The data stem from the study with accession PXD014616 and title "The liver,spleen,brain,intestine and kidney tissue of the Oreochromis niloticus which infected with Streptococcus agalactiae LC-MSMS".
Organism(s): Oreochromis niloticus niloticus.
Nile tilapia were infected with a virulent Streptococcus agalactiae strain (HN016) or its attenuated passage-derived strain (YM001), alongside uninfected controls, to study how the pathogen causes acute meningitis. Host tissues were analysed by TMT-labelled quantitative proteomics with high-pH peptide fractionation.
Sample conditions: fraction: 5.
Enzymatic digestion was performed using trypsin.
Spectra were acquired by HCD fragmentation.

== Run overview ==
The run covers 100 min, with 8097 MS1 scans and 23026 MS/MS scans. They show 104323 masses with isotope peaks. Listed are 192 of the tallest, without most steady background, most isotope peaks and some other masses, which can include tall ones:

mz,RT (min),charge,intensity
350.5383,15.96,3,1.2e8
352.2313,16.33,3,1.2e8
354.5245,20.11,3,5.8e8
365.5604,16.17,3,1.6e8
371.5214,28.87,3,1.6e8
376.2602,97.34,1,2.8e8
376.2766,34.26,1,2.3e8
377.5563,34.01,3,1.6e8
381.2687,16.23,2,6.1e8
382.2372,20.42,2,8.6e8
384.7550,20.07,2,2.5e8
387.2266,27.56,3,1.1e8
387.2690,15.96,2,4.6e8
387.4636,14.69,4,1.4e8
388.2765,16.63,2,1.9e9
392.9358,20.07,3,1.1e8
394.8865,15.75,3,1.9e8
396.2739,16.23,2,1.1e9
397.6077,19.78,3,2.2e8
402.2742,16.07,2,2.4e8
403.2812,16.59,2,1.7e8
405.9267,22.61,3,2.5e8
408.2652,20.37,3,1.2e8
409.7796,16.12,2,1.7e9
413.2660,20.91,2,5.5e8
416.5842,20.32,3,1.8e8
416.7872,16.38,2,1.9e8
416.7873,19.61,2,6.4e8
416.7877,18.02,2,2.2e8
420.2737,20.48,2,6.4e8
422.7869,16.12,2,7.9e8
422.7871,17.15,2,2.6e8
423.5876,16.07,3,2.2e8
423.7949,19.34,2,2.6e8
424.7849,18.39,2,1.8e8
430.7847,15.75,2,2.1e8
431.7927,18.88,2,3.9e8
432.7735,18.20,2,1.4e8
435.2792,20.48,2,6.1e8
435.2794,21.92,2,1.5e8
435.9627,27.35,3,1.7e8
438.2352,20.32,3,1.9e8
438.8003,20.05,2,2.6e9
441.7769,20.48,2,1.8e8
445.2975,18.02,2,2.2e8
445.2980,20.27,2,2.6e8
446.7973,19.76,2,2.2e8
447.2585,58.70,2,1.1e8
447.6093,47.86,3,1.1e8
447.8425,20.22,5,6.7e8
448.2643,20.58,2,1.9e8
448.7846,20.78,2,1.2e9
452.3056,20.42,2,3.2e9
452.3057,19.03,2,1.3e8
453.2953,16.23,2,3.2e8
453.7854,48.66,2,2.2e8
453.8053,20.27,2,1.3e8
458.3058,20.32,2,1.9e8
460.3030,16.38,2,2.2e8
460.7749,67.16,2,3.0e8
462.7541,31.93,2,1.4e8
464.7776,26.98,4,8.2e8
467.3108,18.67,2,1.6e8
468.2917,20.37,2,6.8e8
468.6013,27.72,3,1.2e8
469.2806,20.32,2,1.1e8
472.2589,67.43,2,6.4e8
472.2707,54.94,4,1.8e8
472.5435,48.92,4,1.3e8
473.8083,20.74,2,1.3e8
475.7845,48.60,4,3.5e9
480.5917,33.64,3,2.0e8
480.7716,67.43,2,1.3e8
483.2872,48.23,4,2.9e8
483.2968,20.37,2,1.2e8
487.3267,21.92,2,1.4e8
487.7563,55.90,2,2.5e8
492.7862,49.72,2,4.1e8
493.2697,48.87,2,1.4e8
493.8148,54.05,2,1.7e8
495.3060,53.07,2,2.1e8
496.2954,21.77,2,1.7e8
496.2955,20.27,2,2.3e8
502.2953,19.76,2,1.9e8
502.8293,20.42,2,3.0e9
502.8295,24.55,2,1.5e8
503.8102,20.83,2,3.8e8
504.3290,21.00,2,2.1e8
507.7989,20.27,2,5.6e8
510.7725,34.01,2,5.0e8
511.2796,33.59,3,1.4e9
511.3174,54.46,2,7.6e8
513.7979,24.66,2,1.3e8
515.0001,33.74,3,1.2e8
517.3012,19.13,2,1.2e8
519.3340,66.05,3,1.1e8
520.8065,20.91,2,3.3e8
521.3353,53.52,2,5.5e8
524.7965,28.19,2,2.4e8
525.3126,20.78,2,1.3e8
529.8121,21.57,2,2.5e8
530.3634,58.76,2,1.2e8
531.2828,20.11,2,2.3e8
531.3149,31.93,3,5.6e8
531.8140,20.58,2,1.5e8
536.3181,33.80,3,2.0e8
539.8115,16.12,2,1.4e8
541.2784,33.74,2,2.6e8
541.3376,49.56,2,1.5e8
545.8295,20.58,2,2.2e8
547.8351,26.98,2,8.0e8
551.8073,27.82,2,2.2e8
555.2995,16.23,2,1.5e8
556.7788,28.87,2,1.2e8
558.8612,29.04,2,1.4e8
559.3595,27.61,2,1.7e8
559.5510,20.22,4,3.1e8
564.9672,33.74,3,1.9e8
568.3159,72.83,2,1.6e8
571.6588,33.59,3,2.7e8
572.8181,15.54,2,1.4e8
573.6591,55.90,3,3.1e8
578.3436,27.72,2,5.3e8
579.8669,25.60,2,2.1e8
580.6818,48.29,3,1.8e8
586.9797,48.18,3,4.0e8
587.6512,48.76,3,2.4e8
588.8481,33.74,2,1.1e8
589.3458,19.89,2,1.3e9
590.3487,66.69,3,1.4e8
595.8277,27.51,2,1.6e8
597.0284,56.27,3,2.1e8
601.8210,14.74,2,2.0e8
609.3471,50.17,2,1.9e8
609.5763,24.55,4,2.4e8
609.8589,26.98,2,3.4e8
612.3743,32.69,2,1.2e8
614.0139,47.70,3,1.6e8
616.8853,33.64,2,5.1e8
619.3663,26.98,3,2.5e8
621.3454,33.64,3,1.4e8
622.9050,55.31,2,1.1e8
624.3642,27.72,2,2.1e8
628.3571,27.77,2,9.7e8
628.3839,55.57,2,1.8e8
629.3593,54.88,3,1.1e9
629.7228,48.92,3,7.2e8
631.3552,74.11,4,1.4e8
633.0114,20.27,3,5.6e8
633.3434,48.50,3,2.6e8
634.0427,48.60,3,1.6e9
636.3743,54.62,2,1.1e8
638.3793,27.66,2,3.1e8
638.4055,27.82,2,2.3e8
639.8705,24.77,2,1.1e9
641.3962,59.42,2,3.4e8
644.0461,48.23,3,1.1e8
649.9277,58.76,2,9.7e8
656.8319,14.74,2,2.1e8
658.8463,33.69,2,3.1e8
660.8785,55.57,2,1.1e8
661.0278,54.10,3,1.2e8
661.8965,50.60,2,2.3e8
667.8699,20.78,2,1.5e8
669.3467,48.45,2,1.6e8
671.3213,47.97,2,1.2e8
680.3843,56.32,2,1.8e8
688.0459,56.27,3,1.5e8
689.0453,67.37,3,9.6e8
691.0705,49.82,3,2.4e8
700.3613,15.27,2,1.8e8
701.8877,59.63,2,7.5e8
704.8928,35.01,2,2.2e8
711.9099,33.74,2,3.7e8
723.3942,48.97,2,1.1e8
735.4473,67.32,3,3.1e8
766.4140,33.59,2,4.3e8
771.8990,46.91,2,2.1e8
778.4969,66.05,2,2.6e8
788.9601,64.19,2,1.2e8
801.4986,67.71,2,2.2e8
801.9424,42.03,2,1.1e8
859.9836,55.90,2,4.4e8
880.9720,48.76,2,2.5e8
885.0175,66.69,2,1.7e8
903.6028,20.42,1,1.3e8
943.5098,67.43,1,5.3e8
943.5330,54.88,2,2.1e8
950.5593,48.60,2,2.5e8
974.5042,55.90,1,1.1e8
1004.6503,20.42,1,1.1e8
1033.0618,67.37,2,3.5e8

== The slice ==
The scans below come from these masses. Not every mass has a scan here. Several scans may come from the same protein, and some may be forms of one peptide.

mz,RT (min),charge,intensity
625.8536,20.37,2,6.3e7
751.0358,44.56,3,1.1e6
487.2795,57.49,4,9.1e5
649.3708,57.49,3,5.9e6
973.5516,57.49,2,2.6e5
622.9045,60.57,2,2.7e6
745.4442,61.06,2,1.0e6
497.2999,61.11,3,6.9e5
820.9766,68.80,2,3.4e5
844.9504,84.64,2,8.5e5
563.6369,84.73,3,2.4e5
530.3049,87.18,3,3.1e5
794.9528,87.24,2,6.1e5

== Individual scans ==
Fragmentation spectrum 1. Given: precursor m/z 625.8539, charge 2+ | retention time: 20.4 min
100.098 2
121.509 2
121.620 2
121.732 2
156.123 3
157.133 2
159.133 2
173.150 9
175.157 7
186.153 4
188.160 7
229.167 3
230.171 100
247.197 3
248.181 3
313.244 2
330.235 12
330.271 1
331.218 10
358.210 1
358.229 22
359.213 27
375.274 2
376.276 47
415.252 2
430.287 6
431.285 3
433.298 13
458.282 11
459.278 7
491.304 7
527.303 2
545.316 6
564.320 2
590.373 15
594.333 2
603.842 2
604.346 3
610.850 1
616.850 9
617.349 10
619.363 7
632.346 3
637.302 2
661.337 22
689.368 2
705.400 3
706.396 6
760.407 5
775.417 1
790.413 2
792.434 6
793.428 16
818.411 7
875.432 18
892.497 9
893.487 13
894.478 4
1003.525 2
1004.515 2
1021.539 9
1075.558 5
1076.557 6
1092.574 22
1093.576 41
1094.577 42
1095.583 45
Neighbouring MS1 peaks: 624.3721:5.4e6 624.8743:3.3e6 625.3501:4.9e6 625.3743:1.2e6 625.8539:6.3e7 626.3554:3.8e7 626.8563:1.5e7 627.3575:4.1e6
Sequences that fit:
1. (+229.16)-EVSSGEGK(+229.16): 99%
Peaks accounted for: 230.171 whole tag, 331.218 a1, 359.213 b1, 376.276 y1, 430.287 a2, 433.298 y2, 458.282 b2, 527.303 b3-H2O, 545.316 b3, 616.850 precursor-H2O²⁺, 617.349 precursor-H2O²⁺ isotope, 619.363 y4, 632.346 b4, 689.368 b5, 706.396 y5, 775.417 y6-H2O, 790.413 a6, 793.428 y6, 818.411 b6, 875.432 b7, 892.497 y7

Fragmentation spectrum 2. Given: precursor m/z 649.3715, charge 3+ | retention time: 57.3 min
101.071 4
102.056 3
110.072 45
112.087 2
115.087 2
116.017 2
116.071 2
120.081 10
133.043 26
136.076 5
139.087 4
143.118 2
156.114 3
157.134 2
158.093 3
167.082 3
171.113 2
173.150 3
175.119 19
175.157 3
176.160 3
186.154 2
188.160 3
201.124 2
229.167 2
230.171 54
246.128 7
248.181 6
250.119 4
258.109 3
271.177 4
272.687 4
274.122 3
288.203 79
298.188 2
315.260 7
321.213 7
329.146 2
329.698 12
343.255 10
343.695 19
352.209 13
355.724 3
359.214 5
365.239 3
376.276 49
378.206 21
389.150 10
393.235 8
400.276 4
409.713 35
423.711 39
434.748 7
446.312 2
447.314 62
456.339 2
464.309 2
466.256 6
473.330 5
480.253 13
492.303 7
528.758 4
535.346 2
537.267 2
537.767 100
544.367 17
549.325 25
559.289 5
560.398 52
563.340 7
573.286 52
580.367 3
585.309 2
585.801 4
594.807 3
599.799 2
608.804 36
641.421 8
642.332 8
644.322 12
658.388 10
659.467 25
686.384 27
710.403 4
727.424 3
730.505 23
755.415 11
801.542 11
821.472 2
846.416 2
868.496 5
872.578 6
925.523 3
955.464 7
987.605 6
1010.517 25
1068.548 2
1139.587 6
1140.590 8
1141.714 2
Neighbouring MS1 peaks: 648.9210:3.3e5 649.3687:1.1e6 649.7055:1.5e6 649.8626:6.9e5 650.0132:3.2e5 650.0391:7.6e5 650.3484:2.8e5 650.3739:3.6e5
Sequences that fit:
1. (+229.16)-YVGHC(+57.02)LDAAAVLAK(+229.16): 99%
Peaks accounted for: 110.072 immonium H, 133.043 immonium C(cam), 136.076 immonium Y, 143.118 int(AV-CO), 171.113 int(AV), 230.171 whole tag, 246.128 int(C(+57.02)L-CO), 258.109 int(DAA), 274.122 int(C(+57.02)L), 329.146 int(DAAA), 343.695 b4²⁺, 365.239 a1, 376.276 y1, 389.150 int(C(+57.02)LD), 393.235 b1, 423.711 b5²⁺, 447.314 y2, 464.309 a2, 480.253 b6²⁺, 492.303 b2, 528.758 b7-H2O²⁺, 537.767 b7²⁺, 549.325 b3, 560.398 y3, 573.286 b8²⁺, 599.799 b9-H2O²⁺, 608.804 b9²⁺, 644.322 b10²⁺, 658.388 a4, 659.467 y4, 686.384 b4, 730.505 y5, 801.542 y6, 846.416 b5, 872.578 y7, 987.605 y8

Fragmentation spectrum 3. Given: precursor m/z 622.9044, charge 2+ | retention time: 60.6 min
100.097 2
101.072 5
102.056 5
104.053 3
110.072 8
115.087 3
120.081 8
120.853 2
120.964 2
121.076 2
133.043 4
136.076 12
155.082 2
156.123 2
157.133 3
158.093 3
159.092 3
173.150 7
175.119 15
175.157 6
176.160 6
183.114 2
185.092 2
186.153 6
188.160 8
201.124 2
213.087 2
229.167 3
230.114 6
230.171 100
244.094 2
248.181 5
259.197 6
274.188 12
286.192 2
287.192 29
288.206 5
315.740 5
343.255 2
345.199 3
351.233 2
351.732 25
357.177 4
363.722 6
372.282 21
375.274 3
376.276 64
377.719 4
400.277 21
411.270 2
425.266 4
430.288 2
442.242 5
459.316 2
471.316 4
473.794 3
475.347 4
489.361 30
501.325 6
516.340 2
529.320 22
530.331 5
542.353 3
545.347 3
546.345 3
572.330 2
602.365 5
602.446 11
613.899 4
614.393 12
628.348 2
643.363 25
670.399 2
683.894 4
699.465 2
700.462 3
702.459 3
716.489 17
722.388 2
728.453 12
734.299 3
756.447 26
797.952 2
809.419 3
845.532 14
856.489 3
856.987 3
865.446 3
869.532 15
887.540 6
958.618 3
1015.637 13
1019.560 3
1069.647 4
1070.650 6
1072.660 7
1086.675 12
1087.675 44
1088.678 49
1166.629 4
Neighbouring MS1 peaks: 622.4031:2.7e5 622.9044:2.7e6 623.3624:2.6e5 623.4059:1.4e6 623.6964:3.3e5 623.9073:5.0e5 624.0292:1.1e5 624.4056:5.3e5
Sequences that fit:
1. (+229.16)-GIENLLK(+229.16): 80%
2. (+229.16)-GLENILK(+229.16): 5%
Leucine and isoleucine cannot be told apart here.
Fragments explained for the first candidate: 102.056 immonium E, 230.171 whole tag, 259.197 a1, 287.192 b1, 357.177 int(IEN), 372.282 a2, 376.276 y1, 400.277 b2, 489.361 y2, 501.325 a3, 529.320 b3, 602.446 y3, 613.899 precursor-H2O²⁺, 614.393 precursor-NH3²⁺, 643.363 b4, 699.465 y4-NH3, 716.489 y4, 728.453 a5, 756.447 b5, 845.532 y5, 869.532 b6, 958.618 y6

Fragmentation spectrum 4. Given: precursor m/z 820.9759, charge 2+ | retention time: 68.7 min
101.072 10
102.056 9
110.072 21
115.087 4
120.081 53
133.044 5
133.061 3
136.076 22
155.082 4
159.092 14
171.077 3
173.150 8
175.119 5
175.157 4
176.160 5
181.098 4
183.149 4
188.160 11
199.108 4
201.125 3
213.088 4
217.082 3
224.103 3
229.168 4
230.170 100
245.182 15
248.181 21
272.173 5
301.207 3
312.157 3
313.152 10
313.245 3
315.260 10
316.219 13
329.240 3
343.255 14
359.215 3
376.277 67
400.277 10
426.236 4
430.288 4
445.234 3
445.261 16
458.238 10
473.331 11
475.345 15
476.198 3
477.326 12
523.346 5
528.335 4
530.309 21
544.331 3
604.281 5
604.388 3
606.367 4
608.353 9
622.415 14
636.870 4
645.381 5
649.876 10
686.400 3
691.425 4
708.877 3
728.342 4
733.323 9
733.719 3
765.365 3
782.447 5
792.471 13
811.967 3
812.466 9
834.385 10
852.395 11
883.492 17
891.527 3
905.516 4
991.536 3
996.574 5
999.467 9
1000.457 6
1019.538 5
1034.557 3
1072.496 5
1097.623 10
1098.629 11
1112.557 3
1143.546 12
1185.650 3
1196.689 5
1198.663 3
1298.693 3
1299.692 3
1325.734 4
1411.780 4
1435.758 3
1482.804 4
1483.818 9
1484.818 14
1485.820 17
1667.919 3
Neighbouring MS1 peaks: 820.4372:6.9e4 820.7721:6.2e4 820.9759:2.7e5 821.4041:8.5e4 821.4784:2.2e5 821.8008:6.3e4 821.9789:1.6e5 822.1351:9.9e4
Sequences that fit:
1. (+229.16)-IGQGTFGEVFK(+229.16): 75%
Peaks accounted for: 101.072 immonium Q, 102.056 immonium E, 120.081 immonium F, 230.170 whole tag, 315.260 a1, 343.255 b1, 376.277 y1, 400.277 b2, 523.346 y2, 528.335 b3, 622.415 y3, 686.400 b5, 811.967 precursor-H2O²⁺, 812.466 precursor-NH3²⁺, 1019.538 b8, 1298.693 y10, 1299.692 y10 isotope

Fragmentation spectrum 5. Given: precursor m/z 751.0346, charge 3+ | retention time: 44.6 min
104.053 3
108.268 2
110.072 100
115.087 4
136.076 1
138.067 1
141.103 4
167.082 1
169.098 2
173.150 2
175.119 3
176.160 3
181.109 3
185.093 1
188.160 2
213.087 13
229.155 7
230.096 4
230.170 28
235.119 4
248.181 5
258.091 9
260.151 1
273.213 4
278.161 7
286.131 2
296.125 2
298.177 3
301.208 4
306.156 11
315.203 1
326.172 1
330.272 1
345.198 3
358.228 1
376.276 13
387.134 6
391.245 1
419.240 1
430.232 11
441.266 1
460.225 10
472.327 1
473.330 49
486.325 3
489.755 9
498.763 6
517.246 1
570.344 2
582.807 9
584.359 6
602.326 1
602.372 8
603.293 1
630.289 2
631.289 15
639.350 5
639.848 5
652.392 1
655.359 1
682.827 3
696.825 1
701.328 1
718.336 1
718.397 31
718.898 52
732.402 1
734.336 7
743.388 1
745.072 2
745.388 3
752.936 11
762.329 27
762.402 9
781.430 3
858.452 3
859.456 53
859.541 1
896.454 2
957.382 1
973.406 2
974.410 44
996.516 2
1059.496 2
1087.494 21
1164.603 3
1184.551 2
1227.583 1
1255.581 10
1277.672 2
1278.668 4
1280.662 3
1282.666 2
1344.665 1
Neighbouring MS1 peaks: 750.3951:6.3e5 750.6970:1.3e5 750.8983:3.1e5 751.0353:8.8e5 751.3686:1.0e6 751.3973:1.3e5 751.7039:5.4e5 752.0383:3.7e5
Sequences that fit:
1. (+229.16)-DDGNMPDIPAHPC(+57.02)EPK(+229.16): 99%
Peaks accounted for: 104.053 immonium M, 110.072 immonium H, 141.103 int(PA-CO), 169.098 int(PA), 185.093 int(PD-CO), 213.087 int(PD), 230.096 int(PC(+57.02)-CO), 230.170 whole tag, 235.119 int(HP), 258.091 int(PC(+57.02)), 306.156 int(PAH), 326.172 int(PDI), 345.198 b1, 376.276 y1, 387.134 int(PC(+57.02)E), 419.240 int(IPAH), 430.232 y5²⁺, 460.225 b2, 473.330 y2, 489.755 y6-H2O²⁺, 498.763 y6²⁺, 517.246 b3, 582.807 y8²⁺, 584.359 y3-H2O, 602.372 y3, 603.293 a4, 631.289 b4, 639.350 y9²⁺, 639.848 y9²⁺ isotope, 696.825 b11²⁺, 734.336 a5, 745.388 y11²⁺, 762.329 b5, 762.402 y4, 859.456 y5, 957.382 b7-NH3, 974.410 b7, 996.516 y6, 1059.496 a8, 1087.494 b8, 1164.603 y8, 1184.551 b9, 1227.583 a10, 1255.581 b10

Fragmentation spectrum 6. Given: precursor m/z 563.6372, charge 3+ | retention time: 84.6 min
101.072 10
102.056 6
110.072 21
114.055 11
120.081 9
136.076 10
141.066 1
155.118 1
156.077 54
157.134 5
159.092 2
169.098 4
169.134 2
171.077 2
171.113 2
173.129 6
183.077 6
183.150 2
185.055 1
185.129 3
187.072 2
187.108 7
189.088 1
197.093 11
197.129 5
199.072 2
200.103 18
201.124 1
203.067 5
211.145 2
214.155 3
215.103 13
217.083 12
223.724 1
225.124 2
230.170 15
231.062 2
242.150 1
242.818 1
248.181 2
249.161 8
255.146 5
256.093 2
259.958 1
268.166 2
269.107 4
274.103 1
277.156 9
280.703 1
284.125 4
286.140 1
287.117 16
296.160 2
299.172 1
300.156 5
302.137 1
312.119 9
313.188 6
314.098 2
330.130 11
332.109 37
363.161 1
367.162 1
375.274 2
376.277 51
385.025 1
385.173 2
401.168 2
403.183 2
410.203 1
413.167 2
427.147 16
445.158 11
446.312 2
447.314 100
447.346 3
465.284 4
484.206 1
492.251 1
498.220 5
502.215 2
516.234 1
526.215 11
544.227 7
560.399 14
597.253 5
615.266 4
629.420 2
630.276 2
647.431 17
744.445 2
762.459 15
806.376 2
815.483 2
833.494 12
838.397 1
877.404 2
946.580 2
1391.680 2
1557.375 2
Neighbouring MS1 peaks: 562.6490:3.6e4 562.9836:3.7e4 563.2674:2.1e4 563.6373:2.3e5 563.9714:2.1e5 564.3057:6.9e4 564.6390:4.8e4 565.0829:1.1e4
Sequences that fit:
1. (+42.01)-ATDDVAQLADSLAK(+229.16): 99%
Peaks accounted for: 101.072 immonium Q, 114.055 b1, 157.134 int(LA-CO), 171.113 int(VA), 173.129 int(SL-CO), 185.055 int(DS-H2O), 185.129 int(LA), 187.072 int(AD), 187.108 a2, 189.088 int(TD-CO), 197.093 b2-H2O, 199.072 int(TD-H2O), 200.103 int(AQ), 201.124 int(SL), 203.067 int(DS), 214.155 int(QL-CO), 215.103 b2, 217.083 int(TD), 230.170 whole tag, 231.062 int(DD), 242.150 int(QL), 256.093 int(ADS-H2O), 274.103 int(ADS), 280.703 y3²⁺, 286.140 int(DVA), 299.172 int(VAQ), 300.156 int(LAD), 302.137 a3, 312.119 b3-H2O, 313.188 int(AQL), 314.098 int(TDD-H2O), 330.130 b3, 332.109 int(TDD), 376.277 y1, 401.168 int(DDVA), 427.147 b4-H2O, 445.158 b4, 447.314 y2, 465.284 y7-NH3²⁺, 516.234 a5, 526.215 b5-H2O, 544.227 b5, 560.399 y3, 597.253 b6-H2O, 615.266 b6, 629.420 y4-H2O, 647.431 y4, 744.445 y5-H2O, 762.459 y5, 815.483 y6-H2O, 833.494 y6, 838.397 b8-H2O, 946.580 y7

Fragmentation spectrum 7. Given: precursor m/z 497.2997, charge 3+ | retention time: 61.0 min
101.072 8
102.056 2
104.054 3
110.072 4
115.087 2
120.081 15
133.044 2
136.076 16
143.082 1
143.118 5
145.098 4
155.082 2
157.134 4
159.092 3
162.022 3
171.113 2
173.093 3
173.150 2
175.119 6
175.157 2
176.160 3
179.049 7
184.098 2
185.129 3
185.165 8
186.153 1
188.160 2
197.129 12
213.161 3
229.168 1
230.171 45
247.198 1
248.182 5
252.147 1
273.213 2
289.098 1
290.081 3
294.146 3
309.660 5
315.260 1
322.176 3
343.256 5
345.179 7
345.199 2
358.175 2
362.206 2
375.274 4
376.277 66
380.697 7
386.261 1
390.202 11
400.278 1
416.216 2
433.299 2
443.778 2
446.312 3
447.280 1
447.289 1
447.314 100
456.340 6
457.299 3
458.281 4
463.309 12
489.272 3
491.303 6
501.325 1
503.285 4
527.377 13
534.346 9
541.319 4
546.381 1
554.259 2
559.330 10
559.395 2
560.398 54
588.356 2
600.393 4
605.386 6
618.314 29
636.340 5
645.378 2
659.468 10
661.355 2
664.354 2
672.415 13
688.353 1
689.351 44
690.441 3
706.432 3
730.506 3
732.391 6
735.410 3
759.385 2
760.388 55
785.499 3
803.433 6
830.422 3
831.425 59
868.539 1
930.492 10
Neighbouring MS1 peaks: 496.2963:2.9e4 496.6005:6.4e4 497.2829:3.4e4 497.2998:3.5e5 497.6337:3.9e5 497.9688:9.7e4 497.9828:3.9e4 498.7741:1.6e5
Relative to scan 2, this peptide measures about 456.22 Da lighter. Shared peaks include that scan's y1, y2, y3, y4 and y5. Moved by the same mass: that scan's b5 to 390.202 (b1 here).
Sequences that fit:
1. (+229.16)-C(+57.02)LDAAAVLAK(+229.16): 99%
Peaks accounted for: 115.087 int(AA-CO), 133.044 immonium C(cam), 143.082 int(AA), 143.118 int(AV-CO), 157.134 int(LA-CO), 171.113 int(AV), 185.129 int(LA), 185.165 int(VL-CO), 213.161 int(VL), 230.171 whole tag, 362.206 a1, 376.277 y1, 390.202 b1, 447.314 y2, 503.285 b2, 560.398 y3, 618.314 b3, 659.468 y4, 661.355 a4, 689.351 b4, 730.506 y5, 732.391 a5, 760.388 b5, 803.433 a6, 831.425 b6, 930.492 b7

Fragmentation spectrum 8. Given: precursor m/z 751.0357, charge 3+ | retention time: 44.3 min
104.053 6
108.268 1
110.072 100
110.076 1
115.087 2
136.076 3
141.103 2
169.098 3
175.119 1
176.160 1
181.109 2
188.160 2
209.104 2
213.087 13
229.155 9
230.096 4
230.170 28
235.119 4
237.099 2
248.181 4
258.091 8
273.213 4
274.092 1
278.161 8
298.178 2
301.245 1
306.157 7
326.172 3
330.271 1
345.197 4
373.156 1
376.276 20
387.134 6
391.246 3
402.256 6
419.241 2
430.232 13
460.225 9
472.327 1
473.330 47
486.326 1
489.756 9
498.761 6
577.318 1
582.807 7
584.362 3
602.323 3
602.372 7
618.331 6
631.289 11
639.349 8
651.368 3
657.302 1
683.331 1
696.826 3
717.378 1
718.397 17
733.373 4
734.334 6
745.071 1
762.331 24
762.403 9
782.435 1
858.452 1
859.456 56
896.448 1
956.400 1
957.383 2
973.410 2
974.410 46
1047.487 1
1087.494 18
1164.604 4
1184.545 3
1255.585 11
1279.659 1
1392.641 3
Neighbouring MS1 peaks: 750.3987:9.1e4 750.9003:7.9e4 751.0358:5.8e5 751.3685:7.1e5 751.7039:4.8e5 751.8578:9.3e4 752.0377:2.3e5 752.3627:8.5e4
The same precursor as scan 5 and at about the same time. Shared peaks include that scan's y3, y4, y5, y5²⁺, y6²⁺, y8, y8²⁺ and y9²⁺.
Sequences that fit:
1. (+229.16)-DDGNMPDIPAHPC(+57.02)EPK(+229.16): 99%
Peaks accounted for: 104.053 immonium M, 110.072 immonium H, 141.103 int(PA-CO), 169.098 int(PA), 181.109 int(AH-CO), 209.104 int(AH), 213.087 int(PD), 230.096 int(PC(+57.02)-CO), 230.170 whole tag, 235.119 int(HP), 258.091 int(PC(+57.02)), 306.157 int(PAH), 326.172 int(PDI), 345.197 b1, 376.276 y1, 387.134 int(PC(+57.02)E), 419.241 int(IPAH), 430.232 y5²⁺, 460.225 b2, 473.330 y2, 489.756 y6-H2O²⁺, 498.761 y6²⁺, 582.807 y8²⁺, 584.362 y3-H2O, 602.372 y3, 631.289 b4, 639.349 y9²⁺, 696.826 b11²⁺, 734.334 a5, 762.331 b5, 762.403 y4, 859.456 y5, 896.448 y14²⁺, 956.400 b7-H2O, 957.383 b7-NH3, 974.410 b7, 1087.494 b8, 1164.604 y8, 1184.545 b9, 1255.585 b10, 1392.641 b11

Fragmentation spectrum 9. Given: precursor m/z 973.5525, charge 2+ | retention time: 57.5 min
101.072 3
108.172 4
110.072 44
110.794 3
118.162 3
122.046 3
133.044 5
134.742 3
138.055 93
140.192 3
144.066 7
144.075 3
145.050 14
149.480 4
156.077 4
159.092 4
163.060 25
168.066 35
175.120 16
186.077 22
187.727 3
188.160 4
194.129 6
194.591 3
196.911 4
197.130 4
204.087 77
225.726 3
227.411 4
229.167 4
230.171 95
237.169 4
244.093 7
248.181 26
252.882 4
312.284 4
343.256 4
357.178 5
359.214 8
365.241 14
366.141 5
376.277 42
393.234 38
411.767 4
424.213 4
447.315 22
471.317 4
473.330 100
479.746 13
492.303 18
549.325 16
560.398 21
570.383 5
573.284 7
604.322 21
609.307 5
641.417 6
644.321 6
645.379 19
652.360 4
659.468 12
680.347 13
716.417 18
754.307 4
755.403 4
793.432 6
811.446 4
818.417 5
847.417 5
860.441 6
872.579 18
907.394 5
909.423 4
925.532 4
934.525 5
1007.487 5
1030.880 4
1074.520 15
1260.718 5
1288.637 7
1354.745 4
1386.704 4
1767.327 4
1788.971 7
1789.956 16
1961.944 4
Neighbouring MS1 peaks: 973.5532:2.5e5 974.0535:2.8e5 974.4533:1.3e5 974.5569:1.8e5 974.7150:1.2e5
Same neutral mass as scan 2, in a different charge state and at about the same time. The peaks in common include that scan's b3, b8²⁺, b10²⁺, y1, y2, y3, y4 and y7.
Sequences that fit:
1. (+229.16)-YVGHC(+57.02)LDAAAVLAK(+229.16): 99%
Peaks accounted for: 110.072 immonium H, 133.044 immonium C(cam), 230.171 whole tag, 365.241 a1, 376.277 y1, 393.234 b1, 447.315 y2, 492.303 b2, 549.325 b3, 560.398 y3, 573.284 b8²⁺, 644.321 b10²⁺, 659.468 y4, 872.579 y7, 1074.520 b7, 1260.718 y10, 1386.704 b11

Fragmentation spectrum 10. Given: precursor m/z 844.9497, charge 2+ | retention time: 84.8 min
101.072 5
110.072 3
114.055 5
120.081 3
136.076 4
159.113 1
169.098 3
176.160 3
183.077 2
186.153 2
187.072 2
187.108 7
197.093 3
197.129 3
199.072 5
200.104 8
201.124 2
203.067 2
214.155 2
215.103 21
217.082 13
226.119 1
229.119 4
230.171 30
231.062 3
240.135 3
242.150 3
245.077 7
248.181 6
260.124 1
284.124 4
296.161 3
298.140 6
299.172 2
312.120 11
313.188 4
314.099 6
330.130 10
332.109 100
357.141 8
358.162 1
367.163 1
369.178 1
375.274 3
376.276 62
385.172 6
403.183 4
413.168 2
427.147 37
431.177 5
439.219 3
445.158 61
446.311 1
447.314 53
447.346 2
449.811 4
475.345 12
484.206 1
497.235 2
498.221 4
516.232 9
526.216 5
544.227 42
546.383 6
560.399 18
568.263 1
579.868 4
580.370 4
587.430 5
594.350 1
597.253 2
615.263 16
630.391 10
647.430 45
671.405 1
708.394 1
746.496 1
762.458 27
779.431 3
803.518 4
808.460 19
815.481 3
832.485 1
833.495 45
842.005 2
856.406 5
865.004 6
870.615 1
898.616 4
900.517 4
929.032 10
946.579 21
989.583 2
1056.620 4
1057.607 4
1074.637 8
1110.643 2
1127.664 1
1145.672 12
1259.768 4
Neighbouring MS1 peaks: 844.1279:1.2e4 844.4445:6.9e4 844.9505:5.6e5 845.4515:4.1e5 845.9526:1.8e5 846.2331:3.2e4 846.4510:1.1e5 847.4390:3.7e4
Same neutral mass as scan 6, at another charge and at about the same time. Recurring here: that scan's b6, y1, y2, y3, y4, y5, y6 and y7.
Sequences that fit:
1. (+42.01)-ATDDVAQLADSLAK(+229.16): 99%
Peaks accounted for: 101.072 immonium Q, 114.055 b1, 187.072 int(AD), 187.108 a2, 197.093 b2-H2O, 199.072 int(TD-H2O), 200.104 int(AQ), 201.124 int(SL), 203.067 int(DS), 214.155 int(QL-CO), 215.103 b2, 217.082 int(TD), 230.171 whole tag, 231.062 int(DD), 242.150 int(QL), 299.172 int(VAQ), 312.120 b3-H2O, 313.188 int(AQL), 314.099 int(TDD-H2O), 330.130 b3, 332.109 int(TDD), 376.276 y1, 427.147 b4-H2O, 431.177 int(TDDV), 445.158 b4, 447.314 y2, 516.232 a5, 526.216 b5-H2O, 544.227 b5, 560.399 y3, 597.253 b6-H2O, 615.263 b6, 647.430 y4, 762.458 y5, 815.481 y6-H2O, 833.495 y6, 856.406 b8, 946.579 y7, 1056.620 y8-H2O, 1057.607 y8-NH3, 1074.637 y8, 1127.664 y9-H2O, 1145.672 y9

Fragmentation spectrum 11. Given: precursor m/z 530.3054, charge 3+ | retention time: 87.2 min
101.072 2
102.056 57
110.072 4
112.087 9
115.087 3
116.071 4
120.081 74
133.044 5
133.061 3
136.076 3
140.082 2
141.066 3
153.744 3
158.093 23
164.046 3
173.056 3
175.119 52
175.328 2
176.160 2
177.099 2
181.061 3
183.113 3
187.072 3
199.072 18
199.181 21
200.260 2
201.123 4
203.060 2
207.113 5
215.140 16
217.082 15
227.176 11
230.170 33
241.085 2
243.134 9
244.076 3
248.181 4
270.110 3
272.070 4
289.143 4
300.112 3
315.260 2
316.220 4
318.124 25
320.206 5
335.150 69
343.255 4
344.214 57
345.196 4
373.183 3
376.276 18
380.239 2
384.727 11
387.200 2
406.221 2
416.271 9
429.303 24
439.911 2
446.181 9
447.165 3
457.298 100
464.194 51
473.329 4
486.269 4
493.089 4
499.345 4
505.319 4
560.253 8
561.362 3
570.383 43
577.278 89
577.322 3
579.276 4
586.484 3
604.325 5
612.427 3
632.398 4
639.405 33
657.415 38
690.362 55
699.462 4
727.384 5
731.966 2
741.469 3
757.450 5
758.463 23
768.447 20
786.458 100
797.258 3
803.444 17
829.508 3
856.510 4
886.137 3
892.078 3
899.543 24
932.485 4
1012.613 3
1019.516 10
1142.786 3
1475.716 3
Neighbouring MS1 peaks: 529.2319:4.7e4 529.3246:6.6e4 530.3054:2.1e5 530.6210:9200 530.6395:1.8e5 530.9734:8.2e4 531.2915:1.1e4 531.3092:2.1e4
Sequences that fit:
1. (+229.16)-NILSELLLEC(+57.02)R: 99%
Peaks accounted for: 102.056 immonium E, 112.087 immonium R-NH3, 133.044 immonium C(cam), 158.093 y1-NH3, 175.119 y1, 183.113 int(LS-H2O), 199.072 int(SE-H2O), 199.181 int(IL-CO), 201.123 int(LS), 215.140 int(EL-CO), 217.082 int(SE), 227.176 int(IL), 230.170 whole tag, 243.134 int(EL), 289.143 y4²⁺, 316.220 a1, 318.124 y2-NH3, 335.150 y2, 344.214 b1, 429.303 a2, 446.181 y3-H2O, 447.165 y3-NH3, 457.298 b2, 464.194 y3, 560.253 y4-NH3, 570.383 b3, 577.278 y4, 639.405 b4-H2O, 657.415 b4, 690.362 y5, 758.463 a5, 768.447 b5-H2O, 786.458 b5, 803.444 y6, 899.543 b6, 932.485 y7, 1019.516 y8

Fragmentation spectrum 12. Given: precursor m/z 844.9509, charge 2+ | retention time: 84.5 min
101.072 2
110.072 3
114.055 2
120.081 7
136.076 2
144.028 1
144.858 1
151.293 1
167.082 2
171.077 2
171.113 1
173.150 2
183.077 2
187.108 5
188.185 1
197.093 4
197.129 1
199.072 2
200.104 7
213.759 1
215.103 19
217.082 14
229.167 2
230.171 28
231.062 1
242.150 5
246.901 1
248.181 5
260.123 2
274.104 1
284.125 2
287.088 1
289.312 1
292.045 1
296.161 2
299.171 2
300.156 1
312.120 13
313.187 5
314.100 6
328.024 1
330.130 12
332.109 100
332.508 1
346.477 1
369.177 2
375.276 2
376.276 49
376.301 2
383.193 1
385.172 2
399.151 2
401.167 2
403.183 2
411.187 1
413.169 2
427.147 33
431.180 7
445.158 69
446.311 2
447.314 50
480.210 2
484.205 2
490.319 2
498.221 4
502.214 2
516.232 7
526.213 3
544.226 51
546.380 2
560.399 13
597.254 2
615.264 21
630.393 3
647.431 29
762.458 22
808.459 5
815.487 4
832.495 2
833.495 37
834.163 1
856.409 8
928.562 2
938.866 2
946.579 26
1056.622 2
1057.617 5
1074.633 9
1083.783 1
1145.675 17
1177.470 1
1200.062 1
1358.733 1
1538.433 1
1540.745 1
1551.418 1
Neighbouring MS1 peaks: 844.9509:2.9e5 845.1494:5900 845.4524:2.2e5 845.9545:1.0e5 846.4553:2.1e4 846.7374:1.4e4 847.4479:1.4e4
Same precursor as scan 10 and at about the same time. Recurring here: scan 10's y2, y3, y4, y5, y6, y7, y8 and y9.
Sequences that fit:
1. (+42.01)-ATDDVAQLADSLAK(+229.16): 99%
Peaks accounted for: 101.072 immonium Q, 114.055 b1, 171.113 int(VA), 187.108 a2, 197.093 b2-H2O, 199.072 int(TD-H2O), 200.104 int(AQ), 215.103 b2, 217.082 int(TD), 230.171 whole tag, 231.062 int(DD), 242.150 int(QL), 274.104 int(ADS), 299.171 int(VAQ), 300.156 int(LAD), 312.120 b3-H2O, 313.187 int(AQL), 314.100 int(TDD-H2O), 330.130 b3, 332.109 int(TDD), 376.276 y1, 401.167 int(DDVA), 427.147 b4-H2O, 431.180 int(TDDV), 445.158 b4, 447.314 y2, 516.232 a5, 526.213 b5-H2O, 544.226 b5, 560.399 y3, 597.254 b6-H2O, 615.264 b6, 647.431 y4, 762.458 y5, 815.487 y6-H2O, 833.495 y6, 856.409 b8, 928.562 y7-H2O, 946.579 y7, 1056.622 y8-H2O, 1057.617 y8-NH3, 1074.633 y8, 1145.675 y9

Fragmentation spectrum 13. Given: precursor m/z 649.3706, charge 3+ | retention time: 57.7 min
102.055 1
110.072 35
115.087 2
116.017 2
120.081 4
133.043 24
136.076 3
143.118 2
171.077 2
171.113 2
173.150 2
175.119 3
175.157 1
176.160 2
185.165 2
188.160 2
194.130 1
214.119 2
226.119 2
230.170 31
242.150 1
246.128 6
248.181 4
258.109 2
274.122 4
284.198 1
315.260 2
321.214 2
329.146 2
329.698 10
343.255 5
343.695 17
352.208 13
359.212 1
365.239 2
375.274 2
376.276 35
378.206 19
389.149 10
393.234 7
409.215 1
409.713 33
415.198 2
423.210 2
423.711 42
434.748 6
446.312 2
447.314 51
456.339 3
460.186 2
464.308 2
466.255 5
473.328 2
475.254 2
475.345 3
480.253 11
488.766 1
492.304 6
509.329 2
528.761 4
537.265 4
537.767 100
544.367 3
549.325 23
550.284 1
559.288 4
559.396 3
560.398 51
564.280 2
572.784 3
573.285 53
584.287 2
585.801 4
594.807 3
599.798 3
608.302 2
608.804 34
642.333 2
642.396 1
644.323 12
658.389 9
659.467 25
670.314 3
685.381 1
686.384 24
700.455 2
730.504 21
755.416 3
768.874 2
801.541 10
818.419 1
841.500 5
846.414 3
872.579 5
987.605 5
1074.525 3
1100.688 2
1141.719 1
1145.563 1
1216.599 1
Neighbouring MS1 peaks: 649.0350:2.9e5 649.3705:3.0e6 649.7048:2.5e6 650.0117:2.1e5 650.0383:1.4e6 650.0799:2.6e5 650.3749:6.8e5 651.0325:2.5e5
Same neutral mass as scan 9, at another charge and at about the same time. Shared peaks include scan 9's b7, b8²⁺, b10²⁺, y1, y2, y3, y4 and y7.
Sequences that fit:
1. (+229.16)-YVGHC(+57.02)LDAAAVLAK(+229.16): 99%
Peaks accounted for: 110.072 immonium H, 133.043 immonium C(cam), 136.076 immonium Y, 143.118 int(AV-CO), 171.113 int(AV), 214.119 int(AAA), 230.170 whole tag, 242.150 int(AAV), 246.128 int(C(+57.02)L-CO), 258.109 int(DAA), 274.122 int(C(+57.02)L), 284.198 int(AVL), 329.146 int(DAAA), 343.695 b4²⁺, 365.239 a1, 376.276 y1, 389.149 int(C(+57.02)LD), 393.234 b1, 423.711 b5²⁺, 447.314 y2, 460.186 int(C(+57.02)LDA), 464.308 a2, 480.253 b6²⁺, 492.304 b2, 528.761 b7-H2O²⁺, 537.767 b7²⁺, 549.325 b3, 560.398 y3, 564.280 b8-H2O²⁺, 573.285 b8²⁺, 599.798 b9-H2O²⁺, 608.804 b9²⁺, 644.323 b10²⁺, 658.389 a4, 659.467 y4, 686.384 b4, 730.504 y5, 801.541 y6, 818.419 a5, 846.414 b5, 872.579 y7, 987.605 y8, 1074.525 b7, 1100.688 y9, 1145.563 b8, 1216.599 b9

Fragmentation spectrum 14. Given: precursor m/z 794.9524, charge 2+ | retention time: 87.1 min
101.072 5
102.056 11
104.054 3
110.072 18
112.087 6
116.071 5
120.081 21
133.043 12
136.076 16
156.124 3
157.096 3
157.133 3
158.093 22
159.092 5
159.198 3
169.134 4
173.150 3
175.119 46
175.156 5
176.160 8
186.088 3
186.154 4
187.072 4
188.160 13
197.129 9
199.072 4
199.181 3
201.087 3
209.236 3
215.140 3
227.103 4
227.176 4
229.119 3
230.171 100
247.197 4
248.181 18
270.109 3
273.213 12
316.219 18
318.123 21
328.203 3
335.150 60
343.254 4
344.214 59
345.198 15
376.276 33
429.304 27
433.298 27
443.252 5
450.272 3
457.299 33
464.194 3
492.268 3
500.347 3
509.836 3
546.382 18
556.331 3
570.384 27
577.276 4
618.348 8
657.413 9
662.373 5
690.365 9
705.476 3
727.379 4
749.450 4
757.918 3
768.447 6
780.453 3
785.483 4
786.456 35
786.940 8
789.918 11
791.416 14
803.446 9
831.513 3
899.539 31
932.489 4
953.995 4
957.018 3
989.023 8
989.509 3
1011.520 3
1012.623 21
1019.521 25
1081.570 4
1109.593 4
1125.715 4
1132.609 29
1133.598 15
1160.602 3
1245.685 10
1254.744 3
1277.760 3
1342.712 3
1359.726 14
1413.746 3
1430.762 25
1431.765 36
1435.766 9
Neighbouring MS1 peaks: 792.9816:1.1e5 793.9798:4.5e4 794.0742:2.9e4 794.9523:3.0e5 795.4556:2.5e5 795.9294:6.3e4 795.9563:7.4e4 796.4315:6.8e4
The same neutral mass as scan 11, in a different charge state and at about the same time. Recurring here: that scan's y1, y2, y3, y4, y5, y6, y7 and y8.
Sequences that fit:
1. (+229.16)-NILSELLLEC(+57.02)R: 99%
Peaks accounted for: 102.056 immonium E, 112.087 immonium R-NH3, 133.043 immonium C(cam), 158.093 y1-NH3, 175.119 y1, 199.181 int(IL-CO), 227.176 int(IL), 230.171 whole tag, 316.219 a1, 318.123 y2-NH3, 335.150 y2, 344.214 b1, 429.304 a2, 443.252 int(ILSE), 457.299 b2, 464.194 y3, 570.384 b3, 577.276 y4, 657.413 b4, 690.365 y5, 768.447 b5-H2O, 786.456 b5, 803.446 y6, 899.539 b6, 932.489 y7, 1012.623 b7, 1019.521 y8, 1125.715 b8, 1132.609 y9, 1245.685 y10, 1254.744 b9

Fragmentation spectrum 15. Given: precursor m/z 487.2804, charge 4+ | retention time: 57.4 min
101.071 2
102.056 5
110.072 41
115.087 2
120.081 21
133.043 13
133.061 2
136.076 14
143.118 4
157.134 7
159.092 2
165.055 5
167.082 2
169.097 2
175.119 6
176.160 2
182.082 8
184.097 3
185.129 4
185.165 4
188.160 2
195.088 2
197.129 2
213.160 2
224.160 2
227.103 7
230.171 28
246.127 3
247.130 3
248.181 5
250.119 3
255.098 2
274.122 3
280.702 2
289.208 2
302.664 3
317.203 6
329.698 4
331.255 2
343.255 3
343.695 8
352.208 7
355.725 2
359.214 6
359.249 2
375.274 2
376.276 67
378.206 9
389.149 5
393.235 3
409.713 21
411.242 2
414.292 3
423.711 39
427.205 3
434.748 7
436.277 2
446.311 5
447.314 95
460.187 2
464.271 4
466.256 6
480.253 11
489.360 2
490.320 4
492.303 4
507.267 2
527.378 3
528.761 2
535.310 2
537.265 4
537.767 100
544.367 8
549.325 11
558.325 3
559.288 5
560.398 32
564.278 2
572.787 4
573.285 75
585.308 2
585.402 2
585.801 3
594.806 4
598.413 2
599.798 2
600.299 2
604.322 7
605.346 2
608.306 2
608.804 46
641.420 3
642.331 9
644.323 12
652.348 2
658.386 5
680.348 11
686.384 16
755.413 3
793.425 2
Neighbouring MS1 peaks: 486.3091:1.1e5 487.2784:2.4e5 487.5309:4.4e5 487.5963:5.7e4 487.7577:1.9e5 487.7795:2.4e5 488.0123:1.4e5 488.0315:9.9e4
The same neutral mass as scan 2, at another charge and at about the same time. Shared peaks include scan 2's b6²⁺, b7²⁺, b8²⁺, b9²⁺, b10²⁺, y1, y2 and y3.
Sequences that fit:
1. (+229.16)-YVGHC(+57.02)LDAAAVLAK(+229.16): 99%
Peaks accounted for: 110.072 immonium H, 133.043 immonium C(cam), 136.076 immonium Y, 157.134 int(LA-CO), 185.129 int(LA), 185.165 int(VL-CO), 195.088 int(GH), 213.160 int(VL), 224.160 y2²⁺, 230.171 whole tag, 246.127 int(C(+57.02)L-CO), 274.122 int(C(+57.02)L), 280.702 y3²⁺, 343.695 b4²⁺, 359.249 y1-NH3, 376.276 y1, 389.149 int(C(+57.02)LD), 393.235 b1, 423.711 b5²⁺, 447.314 y2, 460.187 int(C(+57.02)LDA), 480.253 b6²⁺, 492.303 b2, 528.761 b7-H2O²⁺, 537.767 b7²⁺, 549.325 b3, 560.398 y3, 564.278 b8-H2O²⁺, 573.285 b8²⁺, 599.798 b9-H2O²⁺, 600.299 b9-H2O²⁺ isotope, 608.804 b9²⁺, 644.323 b10²⁺, 658.386 a4, 686.384 b4

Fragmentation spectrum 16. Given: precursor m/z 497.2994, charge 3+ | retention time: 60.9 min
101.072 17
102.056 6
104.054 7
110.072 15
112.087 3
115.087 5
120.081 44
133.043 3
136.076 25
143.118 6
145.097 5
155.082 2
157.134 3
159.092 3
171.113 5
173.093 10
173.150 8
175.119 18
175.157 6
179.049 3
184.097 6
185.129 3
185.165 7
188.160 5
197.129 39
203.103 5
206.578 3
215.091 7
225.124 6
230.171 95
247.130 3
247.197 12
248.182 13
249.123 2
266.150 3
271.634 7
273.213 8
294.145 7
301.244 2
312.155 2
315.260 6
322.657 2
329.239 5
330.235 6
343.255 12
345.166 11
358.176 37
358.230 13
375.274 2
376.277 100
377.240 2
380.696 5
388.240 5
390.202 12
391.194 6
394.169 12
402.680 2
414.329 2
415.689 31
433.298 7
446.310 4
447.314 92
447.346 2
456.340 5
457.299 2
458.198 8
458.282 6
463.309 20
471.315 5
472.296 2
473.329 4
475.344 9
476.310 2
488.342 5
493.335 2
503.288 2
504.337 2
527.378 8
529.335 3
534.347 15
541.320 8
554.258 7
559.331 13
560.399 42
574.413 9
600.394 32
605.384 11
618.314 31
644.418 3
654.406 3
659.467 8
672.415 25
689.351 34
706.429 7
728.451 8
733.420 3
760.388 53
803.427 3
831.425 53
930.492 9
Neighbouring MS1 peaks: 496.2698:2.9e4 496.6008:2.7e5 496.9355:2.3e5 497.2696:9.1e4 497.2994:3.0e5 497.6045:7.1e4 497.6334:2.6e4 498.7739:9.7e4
The same precursor as scan 7 and at about the same time. Shared peaks include scan 7's b4, b5, b6, b7, y1, y2, y3 and y4.
Sequences that fit:
1. (+229.16)-C(+57.02)LDAAAVLAK(+229.16): 99%
Peaks accounted for: 133.043 immonium C(cam), 230.171 whole tag, 330.235 y4²⁺, 376.277 y1, 390.202 b1, 447.314 y2, 503.288 b2, 560.399 y3, 618.314 b3, 659.467 y4, 689.351 b4, 760.388 b5, 803.427 a6, 831.425 b6, 930.492 b7

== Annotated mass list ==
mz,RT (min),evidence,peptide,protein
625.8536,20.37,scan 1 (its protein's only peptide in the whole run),(+229.16)-EVSSGEGK(+229.16),RAP2B (rests on one peptide)
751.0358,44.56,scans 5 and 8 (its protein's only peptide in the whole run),(+229.16)-DDGNMPDIPAHPC(+57.02)EPK(+229.16),NDUFA3 (rests on one peptide)
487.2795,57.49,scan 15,(+229.16)-YVGHC(+57.02)LDAAAVLAK(+229.16),PDHB
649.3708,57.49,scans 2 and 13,(+229.16)-YVGHC(+57.02)LDAAAVLAK(+229.16),PDHB
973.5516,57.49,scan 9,(+229.16)-YVGHC(+57.02)LDAAAVLAK(+229.16),PDHB
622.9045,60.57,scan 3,(+229.16)-GIENLLK(+229.16) (I or L uncertain),RANGAP1
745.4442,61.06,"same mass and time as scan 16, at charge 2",(+229.16)-C(+57.02)LDAAAVLAK(+229.16),PDHB
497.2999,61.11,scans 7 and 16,(+229.16)-C(+57.02)LDAAAVLAK(+229.16),PDHB
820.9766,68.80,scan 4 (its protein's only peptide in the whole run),(+229.16)-IGQGTFGEVFK(+229.16) (uncertain),"CDK9, if the peptide is right (rests on one peptide)"
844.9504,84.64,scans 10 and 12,(+42.01)-ATDDVAQLADSLAK(+229.16),RANGAP1
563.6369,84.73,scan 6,(+42.01)-ATDDVAQLADSLAK(+229.16),RANGAP1
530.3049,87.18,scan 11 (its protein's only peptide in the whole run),(+229.16)-NILSELLLEC(+57.02)R,TNFAIP8L3 (rests on one peptide)
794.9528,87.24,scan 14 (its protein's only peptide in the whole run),(+229.16)-NILSELLLEC(+57.02)R,TNFAIP8L3 (rests on one peptide)

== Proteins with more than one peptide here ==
- Scans 2, 7, 9, 13, 15 and 16: 2 peptides of Pyruvate dehydrogenase E1 component subunit beta (PDHB, I3IV89). These scans cover residues 246-259 of its 360 residues.
- Scans 3, 6, 10 and 12: 2 peptides of Ran GTPase-activating protein 1 (RANGAP1, A0A669EC60). These scans cover residues 2-15 and 131-137 of its 582 residues.